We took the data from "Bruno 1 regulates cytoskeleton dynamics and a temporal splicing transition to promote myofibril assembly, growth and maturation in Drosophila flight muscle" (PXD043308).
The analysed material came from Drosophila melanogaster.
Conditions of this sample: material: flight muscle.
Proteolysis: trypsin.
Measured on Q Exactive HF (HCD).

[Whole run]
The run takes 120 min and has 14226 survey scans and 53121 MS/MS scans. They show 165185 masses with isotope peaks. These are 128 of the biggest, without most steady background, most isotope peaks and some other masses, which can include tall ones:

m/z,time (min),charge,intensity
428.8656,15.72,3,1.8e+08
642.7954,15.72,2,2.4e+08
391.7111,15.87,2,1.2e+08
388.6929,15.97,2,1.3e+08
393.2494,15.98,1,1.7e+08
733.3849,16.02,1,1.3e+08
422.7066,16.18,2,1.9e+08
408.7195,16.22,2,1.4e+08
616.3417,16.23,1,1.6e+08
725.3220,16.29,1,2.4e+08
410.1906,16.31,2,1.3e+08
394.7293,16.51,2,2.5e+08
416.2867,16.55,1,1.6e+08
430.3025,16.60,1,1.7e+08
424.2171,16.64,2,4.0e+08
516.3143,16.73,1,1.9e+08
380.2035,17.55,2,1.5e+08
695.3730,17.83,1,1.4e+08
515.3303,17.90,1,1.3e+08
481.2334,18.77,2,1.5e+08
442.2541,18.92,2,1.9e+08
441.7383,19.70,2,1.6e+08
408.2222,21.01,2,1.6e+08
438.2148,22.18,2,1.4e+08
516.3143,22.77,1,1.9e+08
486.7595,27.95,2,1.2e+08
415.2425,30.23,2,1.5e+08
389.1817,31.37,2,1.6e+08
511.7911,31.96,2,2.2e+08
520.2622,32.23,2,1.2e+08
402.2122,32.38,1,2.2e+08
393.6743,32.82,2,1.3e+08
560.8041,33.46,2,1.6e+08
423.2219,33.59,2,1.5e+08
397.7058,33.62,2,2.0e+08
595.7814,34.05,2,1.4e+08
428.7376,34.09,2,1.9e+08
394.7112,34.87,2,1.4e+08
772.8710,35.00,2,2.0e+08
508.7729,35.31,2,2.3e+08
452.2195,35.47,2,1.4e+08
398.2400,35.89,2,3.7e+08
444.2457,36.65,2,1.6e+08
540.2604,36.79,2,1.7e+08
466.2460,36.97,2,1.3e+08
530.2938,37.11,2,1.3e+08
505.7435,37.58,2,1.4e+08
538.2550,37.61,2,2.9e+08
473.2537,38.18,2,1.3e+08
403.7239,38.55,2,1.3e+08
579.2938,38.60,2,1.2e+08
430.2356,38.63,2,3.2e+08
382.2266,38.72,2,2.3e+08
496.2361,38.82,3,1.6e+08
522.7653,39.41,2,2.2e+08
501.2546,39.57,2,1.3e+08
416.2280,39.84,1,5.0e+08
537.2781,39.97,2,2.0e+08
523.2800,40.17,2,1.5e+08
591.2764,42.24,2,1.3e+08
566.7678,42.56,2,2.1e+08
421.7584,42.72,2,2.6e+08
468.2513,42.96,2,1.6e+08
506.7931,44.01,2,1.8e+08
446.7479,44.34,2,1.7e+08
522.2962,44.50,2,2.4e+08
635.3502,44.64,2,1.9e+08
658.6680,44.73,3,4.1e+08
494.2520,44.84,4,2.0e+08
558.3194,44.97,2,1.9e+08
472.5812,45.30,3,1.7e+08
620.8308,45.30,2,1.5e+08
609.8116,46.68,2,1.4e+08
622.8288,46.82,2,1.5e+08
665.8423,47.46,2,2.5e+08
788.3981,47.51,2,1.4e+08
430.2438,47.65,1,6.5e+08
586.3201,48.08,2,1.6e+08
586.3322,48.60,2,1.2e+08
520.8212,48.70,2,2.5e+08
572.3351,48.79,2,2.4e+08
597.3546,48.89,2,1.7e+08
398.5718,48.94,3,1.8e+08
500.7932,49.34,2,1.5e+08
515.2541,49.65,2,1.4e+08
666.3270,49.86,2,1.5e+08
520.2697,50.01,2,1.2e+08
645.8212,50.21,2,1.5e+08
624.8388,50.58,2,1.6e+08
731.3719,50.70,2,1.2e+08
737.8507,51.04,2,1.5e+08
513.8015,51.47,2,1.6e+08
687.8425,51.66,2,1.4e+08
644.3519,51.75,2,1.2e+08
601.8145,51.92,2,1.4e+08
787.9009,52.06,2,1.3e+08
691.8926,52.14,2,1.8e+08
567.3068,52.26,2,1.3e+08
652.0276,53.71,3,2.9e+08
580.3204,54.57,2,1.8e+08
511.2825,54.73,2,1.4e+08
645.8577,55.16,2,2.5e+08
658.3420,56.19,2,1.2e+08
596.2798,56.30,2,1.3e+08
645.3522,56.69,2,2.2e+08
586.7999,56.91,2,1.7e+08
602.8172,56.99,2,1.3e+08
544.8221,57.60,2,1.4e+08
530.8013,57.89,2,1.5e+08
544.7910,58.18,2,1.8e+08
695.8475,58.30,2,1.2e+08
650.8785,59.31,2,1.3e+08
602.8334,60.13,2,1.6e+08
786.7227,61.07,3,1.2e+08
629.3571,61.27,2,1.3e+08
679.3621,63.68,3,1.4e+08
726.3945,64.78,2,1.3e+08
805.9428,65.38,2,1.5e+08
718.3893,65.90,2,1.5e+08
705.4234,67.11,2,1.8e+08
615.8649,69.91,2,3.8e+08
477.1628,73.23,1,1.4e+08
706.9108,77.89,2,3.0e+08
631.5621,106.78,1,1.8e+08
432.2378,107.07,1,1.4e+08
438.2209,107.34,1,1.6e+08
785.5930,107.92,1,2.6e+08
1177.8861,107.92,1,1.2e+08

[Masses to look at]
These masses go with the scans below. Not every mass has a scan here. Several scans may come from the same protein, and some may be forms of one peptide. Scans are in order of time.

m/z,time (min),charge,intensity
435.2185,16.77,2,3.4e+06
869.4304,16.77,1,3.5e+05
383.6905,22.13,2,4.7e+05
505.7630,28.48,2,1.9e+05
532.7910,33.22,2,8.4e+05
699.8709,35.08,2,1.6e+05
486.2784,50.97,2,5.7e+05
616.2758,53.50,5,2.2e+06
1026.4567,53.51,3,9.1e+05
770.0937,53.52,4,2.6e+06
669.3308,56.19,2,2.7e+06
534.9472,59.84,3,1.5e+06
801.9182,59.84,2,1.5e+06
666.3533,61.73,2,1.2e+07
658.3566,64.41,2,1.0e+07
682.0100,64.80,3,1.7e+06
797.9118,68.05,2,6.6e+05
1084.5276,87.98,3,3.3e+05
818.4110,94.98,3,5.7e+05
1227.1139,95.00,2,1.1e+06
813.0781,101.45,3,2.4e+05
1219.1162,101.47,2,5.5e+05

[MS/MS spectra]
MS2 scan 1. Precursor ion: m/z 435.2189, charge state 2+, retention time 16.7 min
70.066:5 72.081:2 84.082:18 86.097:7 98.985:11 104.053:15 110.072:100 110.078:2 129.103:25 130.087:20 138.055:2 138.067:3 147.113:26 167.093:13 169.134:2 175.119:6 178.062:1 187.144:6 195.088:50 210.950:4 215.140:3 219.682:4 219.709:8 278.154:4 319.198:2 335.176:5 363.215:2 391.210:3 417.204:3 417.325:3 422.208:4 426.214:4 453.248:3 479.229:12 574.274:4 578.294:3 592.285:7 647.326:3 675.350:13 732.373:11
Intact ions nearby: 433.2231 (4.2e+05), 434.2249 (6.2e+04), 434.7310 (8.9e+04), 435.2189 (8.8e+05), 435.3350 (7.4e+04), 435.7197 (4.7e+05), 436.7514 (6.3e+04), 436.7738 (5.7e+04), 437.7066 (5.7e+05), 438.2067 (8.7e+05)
Explained peaks: 147.11 y1+ +K | 278.15 y2+ +M | 335.18 y3+ +G | 422.21 y4+ +S | 479.23 y5+ +G | 578.29 y6+ +V | 675.35 y7+ +P | 732.37 y8+ +G | 195.09 b2+ +HG | 391.21 b4+ +PV | 592.29 b7+ +GSG | 129.10 y1-H2O+ | 130.09 y1-NH3+ | 574.27 b7-H2O+ | 167.09 a2+ | 363.22 a4+ | 426.21 precursor-H2O++ | 70.07 imm. P | 72.08 imm. V | 84.08 imm. K-NH3 | 104.05 imm. M | 110.07 imm. H
Sequence: HGPVGSGMK
ID confidence: confident
Protein: NADH dehydrogenase [ubiquinone] 1 beta subcomplex subunit 10 (ND-PDSW, Q9VQR2)

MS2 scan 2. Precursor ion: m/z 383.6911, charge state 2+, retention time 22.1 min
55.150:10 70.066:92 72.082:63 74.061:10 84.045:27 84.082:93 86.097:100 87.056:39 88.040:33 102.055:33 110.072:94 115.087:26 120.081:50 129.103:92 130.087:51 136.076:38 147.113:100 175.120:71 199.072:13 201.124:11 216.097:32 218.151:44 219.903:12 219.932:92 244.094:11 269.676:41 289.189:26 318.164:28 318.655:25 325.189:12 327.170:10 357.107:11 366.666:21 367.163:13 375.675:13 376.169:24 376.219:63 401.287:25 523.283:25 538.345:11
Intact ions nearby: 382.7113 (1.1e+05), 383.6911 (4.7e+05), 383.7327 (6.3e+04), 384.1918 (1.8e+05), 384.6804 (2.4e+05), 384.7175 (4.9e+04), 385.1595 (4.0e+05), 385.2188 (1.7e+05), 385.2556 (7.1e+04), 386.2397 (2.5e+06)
Explained peaks: 147.11 y1+ +K | 218.15 y2+ +A | 289.19 y3+ +A | 376.22 y4+ +S | 523.28 y5+ +F | 244.09 b2+ +NE | 129.10 y1-H2O+ | 130.09 y1-NH3+ | 201.12 y2-NH3+ | 87.06 a1+ | 216.10 a2+ | 84.05 imm. E-H2O | 84.08 imm. K-NH3 | 102.06 imm. E | 120.08 imm. F
Sequence: NEFSAAK
ID confidence: confident
Protein: GH04973p (Dmel\CG10194, Q9VIV6)

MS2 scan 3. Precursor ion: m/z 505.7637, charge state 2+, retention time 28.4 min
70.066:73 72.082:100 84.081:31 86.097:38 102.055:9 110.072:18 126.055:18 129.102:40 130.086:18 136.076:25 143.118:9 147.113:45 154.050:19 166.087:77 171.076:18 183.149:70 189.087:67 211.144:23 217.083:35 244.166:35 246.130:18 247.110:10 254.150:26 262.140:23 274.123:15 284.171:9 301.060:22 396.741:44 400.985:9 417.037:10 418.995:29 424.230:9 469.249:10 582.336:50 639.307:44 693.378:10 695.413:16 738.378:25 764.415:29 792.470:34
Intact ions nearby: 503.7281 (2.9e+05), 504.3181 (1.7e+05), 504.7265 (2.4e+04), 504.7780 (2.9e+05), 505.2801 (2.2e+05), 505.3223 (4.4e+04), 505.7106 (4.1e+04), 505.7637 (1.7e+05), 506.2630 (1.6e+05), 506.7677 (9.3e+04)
Explained peaks: 147.11 y1+ +K | 693.38 y7+ | 764.42 y8+ +A | 247.11 b2+ +VM[Oxidation] | 129.10 y1-H2O+ | 130.09 y1-NH3+ | 254.15 b3-CH4SO+ | 72.08 imm. V | 84.08 imm. K-NH3 | 86.10 imm. L/I
Sequence: VM[Oxidation]ASSISTAK
ID confidence: tentative
Protein: 3'(2'),5'-bisphosphate nucleotidase 1 (Dmel\CG7789, Q9VAG9), if the peptide is right

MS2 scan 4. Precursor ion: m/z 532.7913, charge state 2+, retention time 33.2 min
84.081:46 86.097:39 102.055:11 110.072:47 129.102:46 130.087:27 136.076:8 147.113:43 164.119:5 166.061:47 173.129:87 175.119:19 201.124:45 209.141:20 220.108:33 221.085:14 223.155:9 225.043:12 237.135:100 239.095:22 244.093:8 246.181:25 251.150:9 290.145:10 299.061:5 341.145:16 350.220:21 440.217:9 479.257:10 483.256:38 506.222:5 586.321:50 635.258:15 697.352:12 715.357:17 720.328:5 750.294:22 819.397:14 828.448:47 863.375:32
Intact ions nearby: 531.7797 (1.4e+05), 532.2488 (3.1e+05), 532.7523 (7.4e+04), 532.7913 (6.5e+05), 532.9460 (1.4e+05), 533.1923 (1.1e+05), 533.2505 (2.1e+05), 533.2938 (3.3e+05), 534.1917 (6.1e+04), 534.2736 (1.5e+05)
Explained peaks: 147.11 y1+ +K | 246.18 y2+ +V | 586.32 y5+ +PNE | 715.36 y6+ +E | 828.45 y7+ +I | 483.26 y8++ +H | 237.14 b2+ +VH | 350.22 b3+ +I | 479.26 b4+ +E | 819.40 b7+ +PNE | 129.10 y1-H2O+ | 130.09 y1-NH3+ | 697.35 y6-H2O+ | 209.14 a2+ | 223.16 HI-CO internal | 244.09 NE internal | 251.15 HI internal | 341.15 EPN internal | 440.22 PNEV internal | 84.08 imm. K-NH3 | 86.10 imm. L/I | 102.06 imm. E | 110.07 imm. H
Sequence: VHIEPNEVK
ID confidence: confident
Protein: GH04973p (Dmel\CG10194, Q9VIV6)

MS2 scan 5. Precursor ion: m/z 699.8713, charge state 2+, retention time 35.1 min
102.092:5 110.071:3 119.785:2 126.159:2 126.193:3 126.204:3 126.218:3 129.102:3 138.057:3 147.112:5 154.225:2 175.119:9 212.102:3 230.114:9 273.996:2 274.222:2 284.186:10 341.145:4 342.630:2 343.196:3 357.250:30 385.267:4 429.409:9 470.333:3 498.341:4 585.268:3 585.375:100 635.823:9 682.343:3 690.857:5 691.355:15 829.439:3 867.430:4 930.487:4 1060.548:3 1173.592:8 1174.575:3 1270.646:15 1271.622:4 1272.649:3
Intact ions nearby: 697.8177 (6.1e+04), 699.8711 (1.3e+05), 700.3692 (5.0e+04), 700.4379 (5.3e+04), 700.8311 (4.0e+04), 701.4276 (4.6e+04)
Explained peaks: 175.12 y1+ +R | 829.44 y7+ | 930.49 y8+ +T | 1173.59 y10+ +NE | 1270.65 y11+ +P | 635.82 y11++ | 690.86 precursor-H2O++ | 691.36 precursor-NH3++ | 341.15 PNE internal
Sequence: KPNETLEQQVGR
ID confidence: fairly confident
Protein: NPC1 protein (Npc1a, Q9U5W1)

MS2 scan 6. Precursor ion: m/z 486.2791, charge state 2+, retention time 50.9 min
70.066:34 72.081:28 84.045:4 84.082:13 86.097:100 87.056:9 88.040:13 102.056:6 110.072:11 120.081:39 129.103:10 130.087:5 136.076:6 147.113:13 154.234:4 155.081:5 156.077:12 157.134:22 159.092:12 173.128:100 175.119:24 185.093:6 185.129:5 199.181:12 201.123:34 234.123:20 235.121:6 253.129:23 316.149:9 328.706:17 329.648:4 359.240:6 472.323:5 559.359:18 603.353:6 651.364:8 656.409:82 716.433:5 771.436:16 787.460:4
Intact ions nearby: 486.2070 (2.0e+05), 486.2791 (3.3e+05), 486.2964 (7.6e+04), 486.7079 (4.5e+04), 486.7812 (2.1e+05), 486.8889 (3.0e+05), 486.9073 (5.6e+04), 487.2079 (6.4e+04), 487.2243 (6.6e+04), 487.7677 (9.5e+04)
Explained peaks: 175.12 y1+ +R | 359.24 y3+ +AL | 472.32 y4+ +L | 559.36 y5+ +S | 656.41 y6+ +P | 328.71 y6++ | 771.44 y7+ +D | 201.12 b2+ +SL | 316.15 b3+ +D | 173.13 a2+ | 157.13 LA-CO internal | 185.09 PS internal | 185.13 LA internal | 70.07 imm. P | 86.10 imm. L/I | 88.04 imm. D
Sequence: SLDPSLALR
ID confidence: confident
Protein: GH04973p (Dmel\CG10194, Q9VIV6)

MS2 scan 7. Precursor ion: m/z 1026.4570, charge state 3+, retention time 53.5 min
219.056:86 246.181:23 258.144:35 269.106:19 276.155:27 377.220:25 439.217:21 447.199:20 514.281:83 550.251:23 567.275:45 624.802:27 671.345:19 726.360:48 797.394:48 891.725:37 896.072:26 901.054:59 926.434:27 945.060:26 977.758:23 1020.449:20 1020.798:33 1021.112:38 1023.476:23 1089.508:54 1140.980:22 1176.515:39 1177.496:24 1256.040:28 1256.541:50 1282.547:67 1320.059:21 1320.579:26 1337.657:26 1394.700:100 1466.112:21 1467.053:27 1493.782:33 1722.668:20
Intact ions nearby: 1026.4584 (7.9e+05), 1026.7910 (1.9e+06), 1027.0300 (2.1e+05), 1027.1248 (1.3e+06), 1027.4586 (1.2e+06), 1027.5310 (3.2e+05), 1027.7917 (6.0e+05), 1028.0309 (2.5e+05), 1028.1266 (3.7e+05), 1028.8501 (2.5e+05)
Explained peaks: 276.16 y2+ +EK | 439.22 y3+ +Y | 567.28 y4+ +Q | 1023.48 y8+ | 896.07 y22+++ | 1256.04 b21++ | 1320.06 b22++ +Q | 1466.11 b24++ +YE | 258.14 y2-H2O+ | 550.25 y4-NH3+ | 1176.52 y19-NH3++ | 1020.45 precursor-H2O+++ | 1256.54 b21++ isotope
Sequence: FEDCTLYEAPDHM[Oxidation]VKCRPLMDQYEK
ID confidence: fairly confident
Protein: NADH dehydrogenase [ubiquinone] 1 beta subcomplex subunit 10 (ND-PDSW, Q9VQR2)

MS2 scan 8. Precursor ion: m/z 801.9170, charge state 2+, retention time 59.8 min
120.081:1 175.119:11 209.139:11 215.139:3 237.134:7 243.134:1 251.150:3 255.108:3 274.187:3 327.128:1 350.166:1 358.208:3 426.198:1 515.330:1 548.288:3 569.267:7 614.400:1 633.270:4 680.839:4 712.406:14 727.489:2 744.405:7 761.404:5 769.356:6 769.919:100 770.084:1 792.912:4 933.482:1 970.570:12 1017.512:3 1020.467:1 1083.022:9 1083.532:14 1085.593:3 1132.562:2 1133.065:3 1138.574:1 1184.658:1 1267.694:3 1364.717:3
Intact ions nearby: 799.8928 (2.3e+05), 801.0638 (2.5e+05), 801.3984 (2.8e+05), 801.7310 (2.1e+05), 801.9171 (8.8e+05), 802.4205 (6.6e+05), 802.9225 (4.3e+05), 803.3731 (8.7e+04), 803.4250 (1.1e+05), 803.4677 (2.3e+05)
Explained peaks: 175.12 y1+ +R | 515.33 y4+ +NIL | 614.40 y5+ +V | 727.49 y6+ +I | 970.57 y8+ +NE | 1085.59 y9+ +D | 1184.66 y10+ +V | 744.41 y12++ +RM[Oxidation] | 633.27 b5+ | 1267.69 y11-CH4SO+ | 712.41 y12-CH4SO++ | 255.11 b2-NH3+ | 569.27 b5-CH4SO+ | 1364.72 b12-CH4SO+ | 769.92 precursor-CH4SO++ | 792.91 precursor-H2O++
Sequence: DRM[Oxidation]VDNEIVNILR
ID confidence: confident
Protein: NADH dehydrogenase [ubiquinone] 1 beta subcomplex subunit 10 (ND-PDSW, Q9VQR2)

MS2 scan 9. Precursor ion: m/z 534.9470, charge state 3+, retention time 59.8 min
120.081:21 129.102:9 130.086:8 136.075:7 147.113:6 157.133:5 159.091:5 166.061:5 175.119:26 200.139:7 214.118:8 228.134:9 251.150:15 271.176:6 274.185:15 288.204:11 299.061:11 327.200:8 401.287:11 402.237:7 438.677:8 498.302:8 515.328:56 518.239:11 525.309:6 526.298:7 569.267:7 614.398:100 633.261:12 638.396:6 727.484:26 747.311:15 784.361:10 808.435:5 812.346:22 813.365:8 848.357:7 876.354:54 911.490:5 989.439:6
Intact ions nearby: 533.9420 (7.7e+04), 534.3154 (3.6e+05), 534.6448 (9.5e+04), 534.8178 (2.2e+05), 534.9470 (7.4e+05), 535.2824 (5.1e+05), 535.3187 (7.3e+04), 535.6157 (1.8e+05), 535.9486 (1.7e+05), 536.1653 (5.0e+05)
Same neutral mass as scan 8, in a different charge state and at about the same time. Recurring here: scan 8's b5+, y1+, y4+, y5+ and y6+.
Explained peaks: 175.12 y1+ +R | 288.20 y2+ +L | 401.29 y3+ +I | 515.33 y4+ +N | 614.40 y5+ +V | 727.48 y6+ +I | 518.24 b4+ | 633.26 b5+ +D | 747.31 b6+ +N | 876.35 b7+ +E | 438.68 b7++ | 989.44 b8+ +I | 271.18 y2-NH3+ | 498.30 y4-NH3+ | 569.27 b5-CH4SO+ | 848.36 a7+ | 200.14 NI-CO internal | 214.12 VN internal | 228.13 NI internal | 327.20 IVN internal
Sequence: DRM[Oxidation]VDNEIVNILR
ID confidence: confident
Protein: NADH dehydrogenase [ubiquinone] 1 beta subcomplex subunit 10 (ND-PDSW, Q9VQR2)

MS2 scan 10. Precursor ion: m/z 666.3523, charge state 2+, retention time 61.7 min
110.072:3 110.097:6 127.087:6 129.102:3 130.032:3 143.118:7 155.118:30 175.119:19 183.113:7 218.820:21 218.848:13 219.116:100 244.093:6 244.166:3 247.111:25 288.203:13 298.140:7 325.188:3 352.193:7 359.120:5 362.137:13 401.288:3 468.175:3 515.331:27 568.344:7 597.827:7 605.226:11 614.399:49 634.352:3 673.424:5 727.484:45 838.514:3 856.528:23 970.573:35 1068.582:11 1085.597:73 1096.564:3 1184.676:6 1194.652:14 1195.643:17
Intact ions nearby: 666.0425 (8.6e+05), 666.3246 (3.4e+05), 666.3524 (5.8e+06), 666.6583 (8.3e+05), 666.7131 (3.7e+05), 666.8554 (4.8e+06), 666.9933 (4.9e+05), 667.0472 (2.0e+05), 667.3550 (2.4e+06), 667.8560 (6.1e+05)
Relative to scan 9, the neutral mass is about 271.13 Da lighter. Shared peaks include scan 9's y1+, y2+, y3+, y4+, y5+ and y6+. Moved by the same mass: that scan's b4+ to 247.11 (b2+ here), b5+ to 362.14 (b3+ here), b7+ to 605.23 (b5+ here).
Explained peaks: 175.12 y1+ +R | 288.20 y2+ +L | 401.29 y3+ +I | 515.33 y4+ +N | 614.40 y5+ +V | 727.48 y6+ +I | 856.53 y7+ +E | 970.57 y8+ +N | 1085.60 y9+ +D | 1184.68 y10+ +V | 247.11 b2+ +M[Oxidation]V | 362.14 b3+ +D | 605.23 b5+ +NE | 838.51 y7-H2O+ | 1068.58 y9-NH3+ | 183.11 b2-CH4SO+ | 298.14 b3-CH4SO+ | 219.12 a2+ | 634.35 precursor-CH4SO++ | 244.09 NE internal | 359.12 DNE internal
Sequence: M[Oxidation]VDNEIVNILR
ID confidence: confident
Protein: NADH dehydrogenase [ubiquinone] 1 beta subcomplex subunit 10 (ND-PDSW, Q9VQR2)

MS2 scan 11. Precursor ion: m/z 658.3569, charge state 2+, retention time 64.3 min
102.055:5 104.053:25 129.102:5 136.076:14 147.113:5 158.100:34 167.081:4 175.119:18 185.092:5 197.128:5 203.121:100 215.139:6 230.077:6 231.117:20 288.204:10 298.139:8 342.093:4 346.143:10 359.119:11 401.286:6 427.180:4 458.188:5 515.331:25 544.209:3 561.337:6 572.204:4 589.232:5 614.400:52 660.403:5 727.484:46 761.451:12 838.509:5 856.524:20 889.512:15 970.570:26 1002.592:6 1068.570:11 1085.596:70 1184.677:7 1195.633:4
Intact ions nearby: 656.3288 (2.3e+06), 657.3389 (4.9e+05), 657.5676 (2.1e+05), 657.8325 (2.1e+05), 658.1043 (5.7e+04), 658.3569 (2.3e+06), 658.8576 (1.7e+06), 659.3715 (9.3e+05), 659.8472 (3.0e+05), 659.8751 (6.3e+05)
Compared with scan 10, the neutral mass is about 15.99 Da lighter. Recurring here: scan 10's y2+, y3+, y4+, y5+, y6+, y7+, y8+ and y9+. Moved by the same mass: scan 10's b2+ to 231.12, b3+ to 346.14, b5+ to 589.23.
Explained peaks: 175.12 y1+ +R | 288.20 y2+ +L | 401.29 y3+ +I | 515.33 y4+ +N | 614.40 y5+ +V | 727.48 y6+ +I | 856.52 y7+ +E | 970.57 y8+ +N | 1085.60 y9+ +D | 231.12 b2+ +MV | 346.14 b3+ +D | 589.23 b5+ +NE | 838.51 y7-H2O+ | 1068.57 y9-NH3+ | 572.20 b5-NH3+ | 203.12 a2+ | 230.08 DN internal | 359.12 DNE internal | 458.19 VDNE internal | 102.06 imm. E | 104.05 imm. M
Sequence: MVDNEIVNILR
ID confidence: confident
Protein: NADH dehydrogenase [ubiquinone] 1 beta subcomplex subunit 10 (ND-PDSW, Q9VQR2)

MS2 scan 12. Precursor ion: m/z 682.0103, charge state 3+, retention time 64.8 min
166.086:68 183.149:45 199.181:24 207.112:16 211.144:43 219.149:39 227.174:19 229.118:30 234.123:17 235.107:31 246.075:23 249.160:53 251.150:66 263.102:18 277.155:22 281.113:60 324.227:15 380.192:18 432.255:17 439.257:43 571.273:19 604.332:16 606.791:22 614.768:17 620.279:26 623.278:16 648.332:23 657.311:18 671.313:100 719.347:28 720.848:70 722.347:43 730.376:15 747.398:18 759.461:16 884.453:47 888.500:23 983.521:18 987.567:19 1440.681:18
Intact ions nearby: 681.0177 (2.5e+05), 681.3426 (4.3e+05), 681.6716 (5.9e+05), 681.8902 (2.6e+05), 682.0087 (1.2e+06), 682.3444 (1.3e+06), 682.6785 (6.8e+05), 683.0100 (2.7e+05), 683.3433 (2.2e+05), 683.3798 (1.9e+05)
Explained peaks: 166.09 y1+ +F | 281.11 y2+ +D | 604.33 y5+ +PLL | 251.15 b2+ +LH | 380.19 b3+ +E | 623.28 b5+ +QD | 722.35 b6+ +V | 571.27 b10++ | 606.79 b11++ +A | 671.31 b12++ +E | 1440.68 b13+ +V | 720.85 b13++ | 263.10 y2-H2O+ | 183.15 PL-CO internal | 199.18 LL-CO internal | 211.14 PL internal | 227.17 LL internal | 229.12 EV internal | 324.23 PLL internal | 439.26 EVPL internal | 620.28 PAHNAE internal
Sequence: LHEQDVPAHNAEVPLLDF
ID confidence: confident
Protein: 205 kDa microtubule-associated protein (Map205, P23226)

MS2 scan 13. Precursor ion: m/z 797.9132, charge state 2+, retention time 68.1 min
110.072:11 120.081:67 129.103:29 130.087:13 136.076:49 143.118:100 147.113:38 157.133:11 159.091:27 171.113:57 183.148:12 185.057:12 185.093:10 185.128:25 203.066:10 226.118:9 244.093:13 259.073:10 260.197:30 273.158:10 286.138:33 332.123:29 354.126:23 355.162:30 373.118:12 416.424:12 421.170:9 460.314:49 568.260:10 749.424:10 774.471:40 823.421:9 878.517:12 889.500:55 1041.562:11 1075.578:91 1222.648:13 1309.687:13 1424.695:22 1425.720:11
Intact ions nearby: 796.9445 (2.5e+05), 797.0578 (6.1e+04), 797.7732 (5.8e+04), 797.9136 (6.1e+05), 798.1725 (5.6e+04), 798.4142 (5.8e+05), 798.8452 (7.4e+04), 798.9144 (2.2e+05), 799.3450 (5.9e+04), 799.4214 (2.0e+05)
Explained peaks: 147.11 y1+ +K | 260.20 y2+ +I | 460.31 y4+ +SI | 774.47 y7+ +TNV | 889.50 y8+ +D | 1075.58 y9+ +W | 1222.65 y10+ +F | 1309.69 y11+ +S | 1424.70 y12+ +D | 171.11 b2+ +AV | 286.14 b3+ +D | 129.10 y1-H2O+ | 130.09 y1-NH3+ | 355.16 b4-H2O+ | 143.12 a2+ | 185.06 DS-H2O internal | 203.07 DS internal | 120.08 imm. F | 159.09 imm. W
Sequence: AVDSFWDTNVSIIK
ID confidence: confident
Protein: Tetraspanin (Tsp42Ed, Q7JWV7)

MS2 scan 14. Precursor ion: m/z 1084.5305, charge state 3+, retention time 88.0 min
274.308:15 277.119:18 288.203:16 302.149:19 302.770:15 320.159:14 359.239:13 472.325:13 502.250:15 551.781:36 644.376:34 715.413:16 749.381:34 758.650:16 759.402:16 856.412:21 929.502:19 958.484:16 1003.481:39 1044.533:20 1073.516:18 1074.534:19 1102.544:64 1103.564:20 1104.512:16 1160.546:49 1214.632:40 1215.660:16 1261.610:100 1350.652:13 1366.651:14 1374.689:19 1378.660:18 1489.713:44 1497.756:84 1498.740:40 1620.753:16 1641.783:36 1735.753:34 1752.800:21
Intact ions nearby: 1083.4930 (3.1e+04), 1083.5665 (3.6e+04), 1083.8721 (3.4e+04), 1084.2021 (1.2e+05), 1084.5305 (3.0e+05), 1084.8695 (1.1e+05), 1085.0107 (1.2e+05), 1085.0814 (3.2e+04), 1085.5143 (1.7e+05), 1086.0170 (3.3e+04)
Explained peaks: no assignments
Sequence: no confident match
A peptide near this m/z would explain some peaks: AFTIDMDITSDQDQDAIIR/2 at m/z 1084.51, with 288.20 y2+ | 320.16 b3+ | 472.33 y4+ | 715.41 y6+ | 1073.52 y9+ | 1261.61 y11+ | 1374.69 y12+ | 1489.71 y13+ | 1620.75 y14+

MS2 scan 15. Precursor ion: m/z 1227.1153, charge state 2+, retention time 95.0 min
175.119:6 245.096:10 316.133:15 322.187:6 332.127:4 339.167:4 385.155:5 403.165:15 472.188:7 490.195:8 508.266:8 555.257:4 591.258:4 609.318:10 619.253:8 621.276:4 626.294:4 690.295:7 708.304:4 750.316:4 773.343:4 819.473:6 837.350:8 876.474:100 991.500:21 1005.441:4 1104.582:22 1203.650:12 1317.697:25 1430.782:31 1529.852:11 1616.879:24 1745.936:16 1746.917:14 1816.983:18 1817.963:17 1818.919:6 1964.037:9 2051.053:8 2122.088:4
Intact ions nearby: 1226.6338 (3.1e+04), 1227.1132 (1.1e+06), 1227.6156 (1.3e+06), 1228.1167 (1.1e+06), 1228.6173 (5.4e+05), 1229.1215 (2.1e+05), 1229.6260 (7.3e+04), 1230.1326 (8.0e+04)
Explained peaks: 175.12 y1+ +R | 322.19 y2+ +F | 508.27 y3+ +W | 609.32 y4+ +T | 876.47 y7+ +GPI | 991.50 y8+ +D | 1104.58 y9+ +I | 1203.65 y10+ +V | 1317.70 y11+ +N | 1430.78 y12+ +L | 1529.85 y13+ +V | 1616.88 y14+ +S | 1745.94 y15+ +E | 1816.98 y16+ +A | 1964.04 y17+ +F | 2051.05 y18+ +S | 2122.09 y19+ +A | 332.13 b3+ +SPM[Oxidation] | 403.17 b4+ +A | 490.20 b5+ +S | 708.30 b7+ +FA | 837.35 b8+ +E | 339.17 b4-CH4SO+ | 385.16 b4-H2O+ | 472.19 b5-H2O+ | 619.25 b6-H2O+ | 690.30 b7-H2O+ | 773.34 b8-CH4SO+ | 1005.44 b10-H2O+ | 245.10 PM[Oxidation] internal | 316.13 PM[Oxidation]A internal
Sequence: SPM[Oxidation]ASFAESVLNVIDGPITWFR
ID confidence: confident
Protein: NADH dehydrogenase [ubiquinone] 1 beta subcomplex subunit 10 (ND-PDSW, Q9VQR2)

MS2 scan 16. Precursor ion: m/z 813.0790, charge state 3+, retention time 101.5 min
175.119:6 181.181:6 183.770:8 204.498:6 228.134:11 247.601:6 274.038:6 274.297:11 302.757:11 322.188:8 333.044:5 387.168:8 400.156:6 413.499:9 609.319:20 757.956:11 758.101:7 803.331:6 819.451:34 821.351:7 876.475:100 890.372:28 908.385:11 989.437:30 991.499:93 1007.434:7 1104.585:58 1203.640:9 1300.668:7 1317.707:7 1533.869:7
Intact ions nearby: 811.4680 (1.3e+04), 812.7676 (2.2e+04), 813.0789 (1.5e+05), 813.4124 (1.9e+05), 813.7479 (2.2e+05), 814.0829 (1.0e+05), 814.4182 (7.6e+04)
Against scan 15, this peptide measures about 16.00 Da lighter. Recurring here: that scan's y1+, y2+, y4+, y7+, y8+, y9+, y10+ and y11+. Shifted by that mass: scan 15's b4+ to 387.17, b8+ to 821.35.
Explained peaks: 175.12 y1+ +R | 322.19 y2+ +F | 609.32 y4+ +TW | 819.45 y6+ +PI | 876.48 y7+ +G | 991.50 y8+ +D | 1104.59 y9+ +I | 1203.64 y10+ +V | 1317.71 y11+ +N | 387.17 b4+ | 821.35 b8+ | 908.39 b9+ +S | 1300.67 y11-NH3+ | 803.33 b8-H2O+ | 890.37 b9-H2O+ | 989.44 b10-H2O+ | 228.13 LN internal
Sequence: SPMASFAESVLNVIDGPITWFR
ID confidence: confident
Protein: NADH dehydrogenase [ubiquinone] 1 beta subcomplex subunit 10 (ND-PDSW, Q9VQR2)

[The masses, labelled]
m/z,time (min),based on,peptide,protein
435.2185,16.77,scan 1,HGPVGSGMK,ND-PDSW
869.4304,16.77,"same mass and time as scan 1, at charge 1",HGPVGSGMK,ND-PDSW
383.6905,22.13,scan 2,NEFSAAK,GH04973p (Q9VIV6)
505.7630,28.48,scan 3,VM[Oxidation]ASSISTAK (uncertain),"3'(2'),5'-bisphosphate nucleotidase 1 (Q9VAG9), if the peptide is right"
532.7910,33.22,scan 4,VHIEPNEVK,GH04973p (Q9VIV6)
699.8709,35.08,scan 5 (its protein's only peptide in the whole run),KPNETLEQQVGR,Npc1a (rests on one peptide)
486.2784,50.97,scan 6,SLDPSLALR,GH04973p (Q9VIV6)
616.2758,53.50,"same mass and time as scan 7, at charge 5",FEDCTLYEAPDHM[Oxidation]VKCRPLMDQYEK,ND-PDSW
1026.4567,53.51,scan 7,FEDCTLYEAPDHM[Oxidation]VKCRPLMDQYEK,ND-PDSW
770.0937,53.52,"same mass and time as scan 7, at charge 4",FEDCTLYEAPDHM[Oxidation]VKCRPLMDQYEK,ND-PDSW
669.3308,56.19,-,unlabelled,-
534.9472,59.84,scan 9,DRM[Oxidation]VDNEIVNILR,ND-PDSW
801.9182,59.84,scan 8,DRM[Oxidation]VDNEIVNILR,ND-PDSW
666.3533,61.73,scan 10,M[Oxidation]VDNEIVNILR,ND-PDSW
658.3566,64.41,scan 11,MVDNEIVNILR,ND-PDSW
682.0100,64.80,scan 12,LHEQDVPAHNAEVPLLDF,Map205
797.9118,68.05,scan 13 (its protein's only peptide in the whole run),AVDSFWDTNVSIIK,Tsp42Ed (rests on one peptide)
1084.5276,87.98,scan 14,unlabelled,-
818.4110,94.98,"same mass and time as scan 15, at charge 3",SPM[Oxidation]ASFAESVLNVIDGPITWFR,ND-PDSW
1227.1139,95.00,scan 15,SPM[Oxidation]ASFAESVLNVIDGPITWFR,ND-PDSW
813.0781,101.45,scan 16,SPMASFAESVLNVIDGPITWFR,ND-PDSW
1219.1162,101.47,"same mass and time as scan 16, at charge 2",SPMASFAESVLNVIDGPITWFR,ND-PDSW

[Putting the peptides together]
- Scans 1, 7, 8, 9, 10, 11, 15 and 16: 5 peptides of NADH dehydrogenase [ubiquinone] 1 beta subcomplex subunit 10 (ND-PDSW, Q9VQR2). These scans cover residues 6-27, 72-84, 87-111 and 146-154 of its 159 residues.
- Scans 2, 4 and 6: 3 peptides of GH04973p (Dmel\CG10194, Q9VIV6). These scans cover residues 71-77, 100-108 and 206-214 of its 351 residues.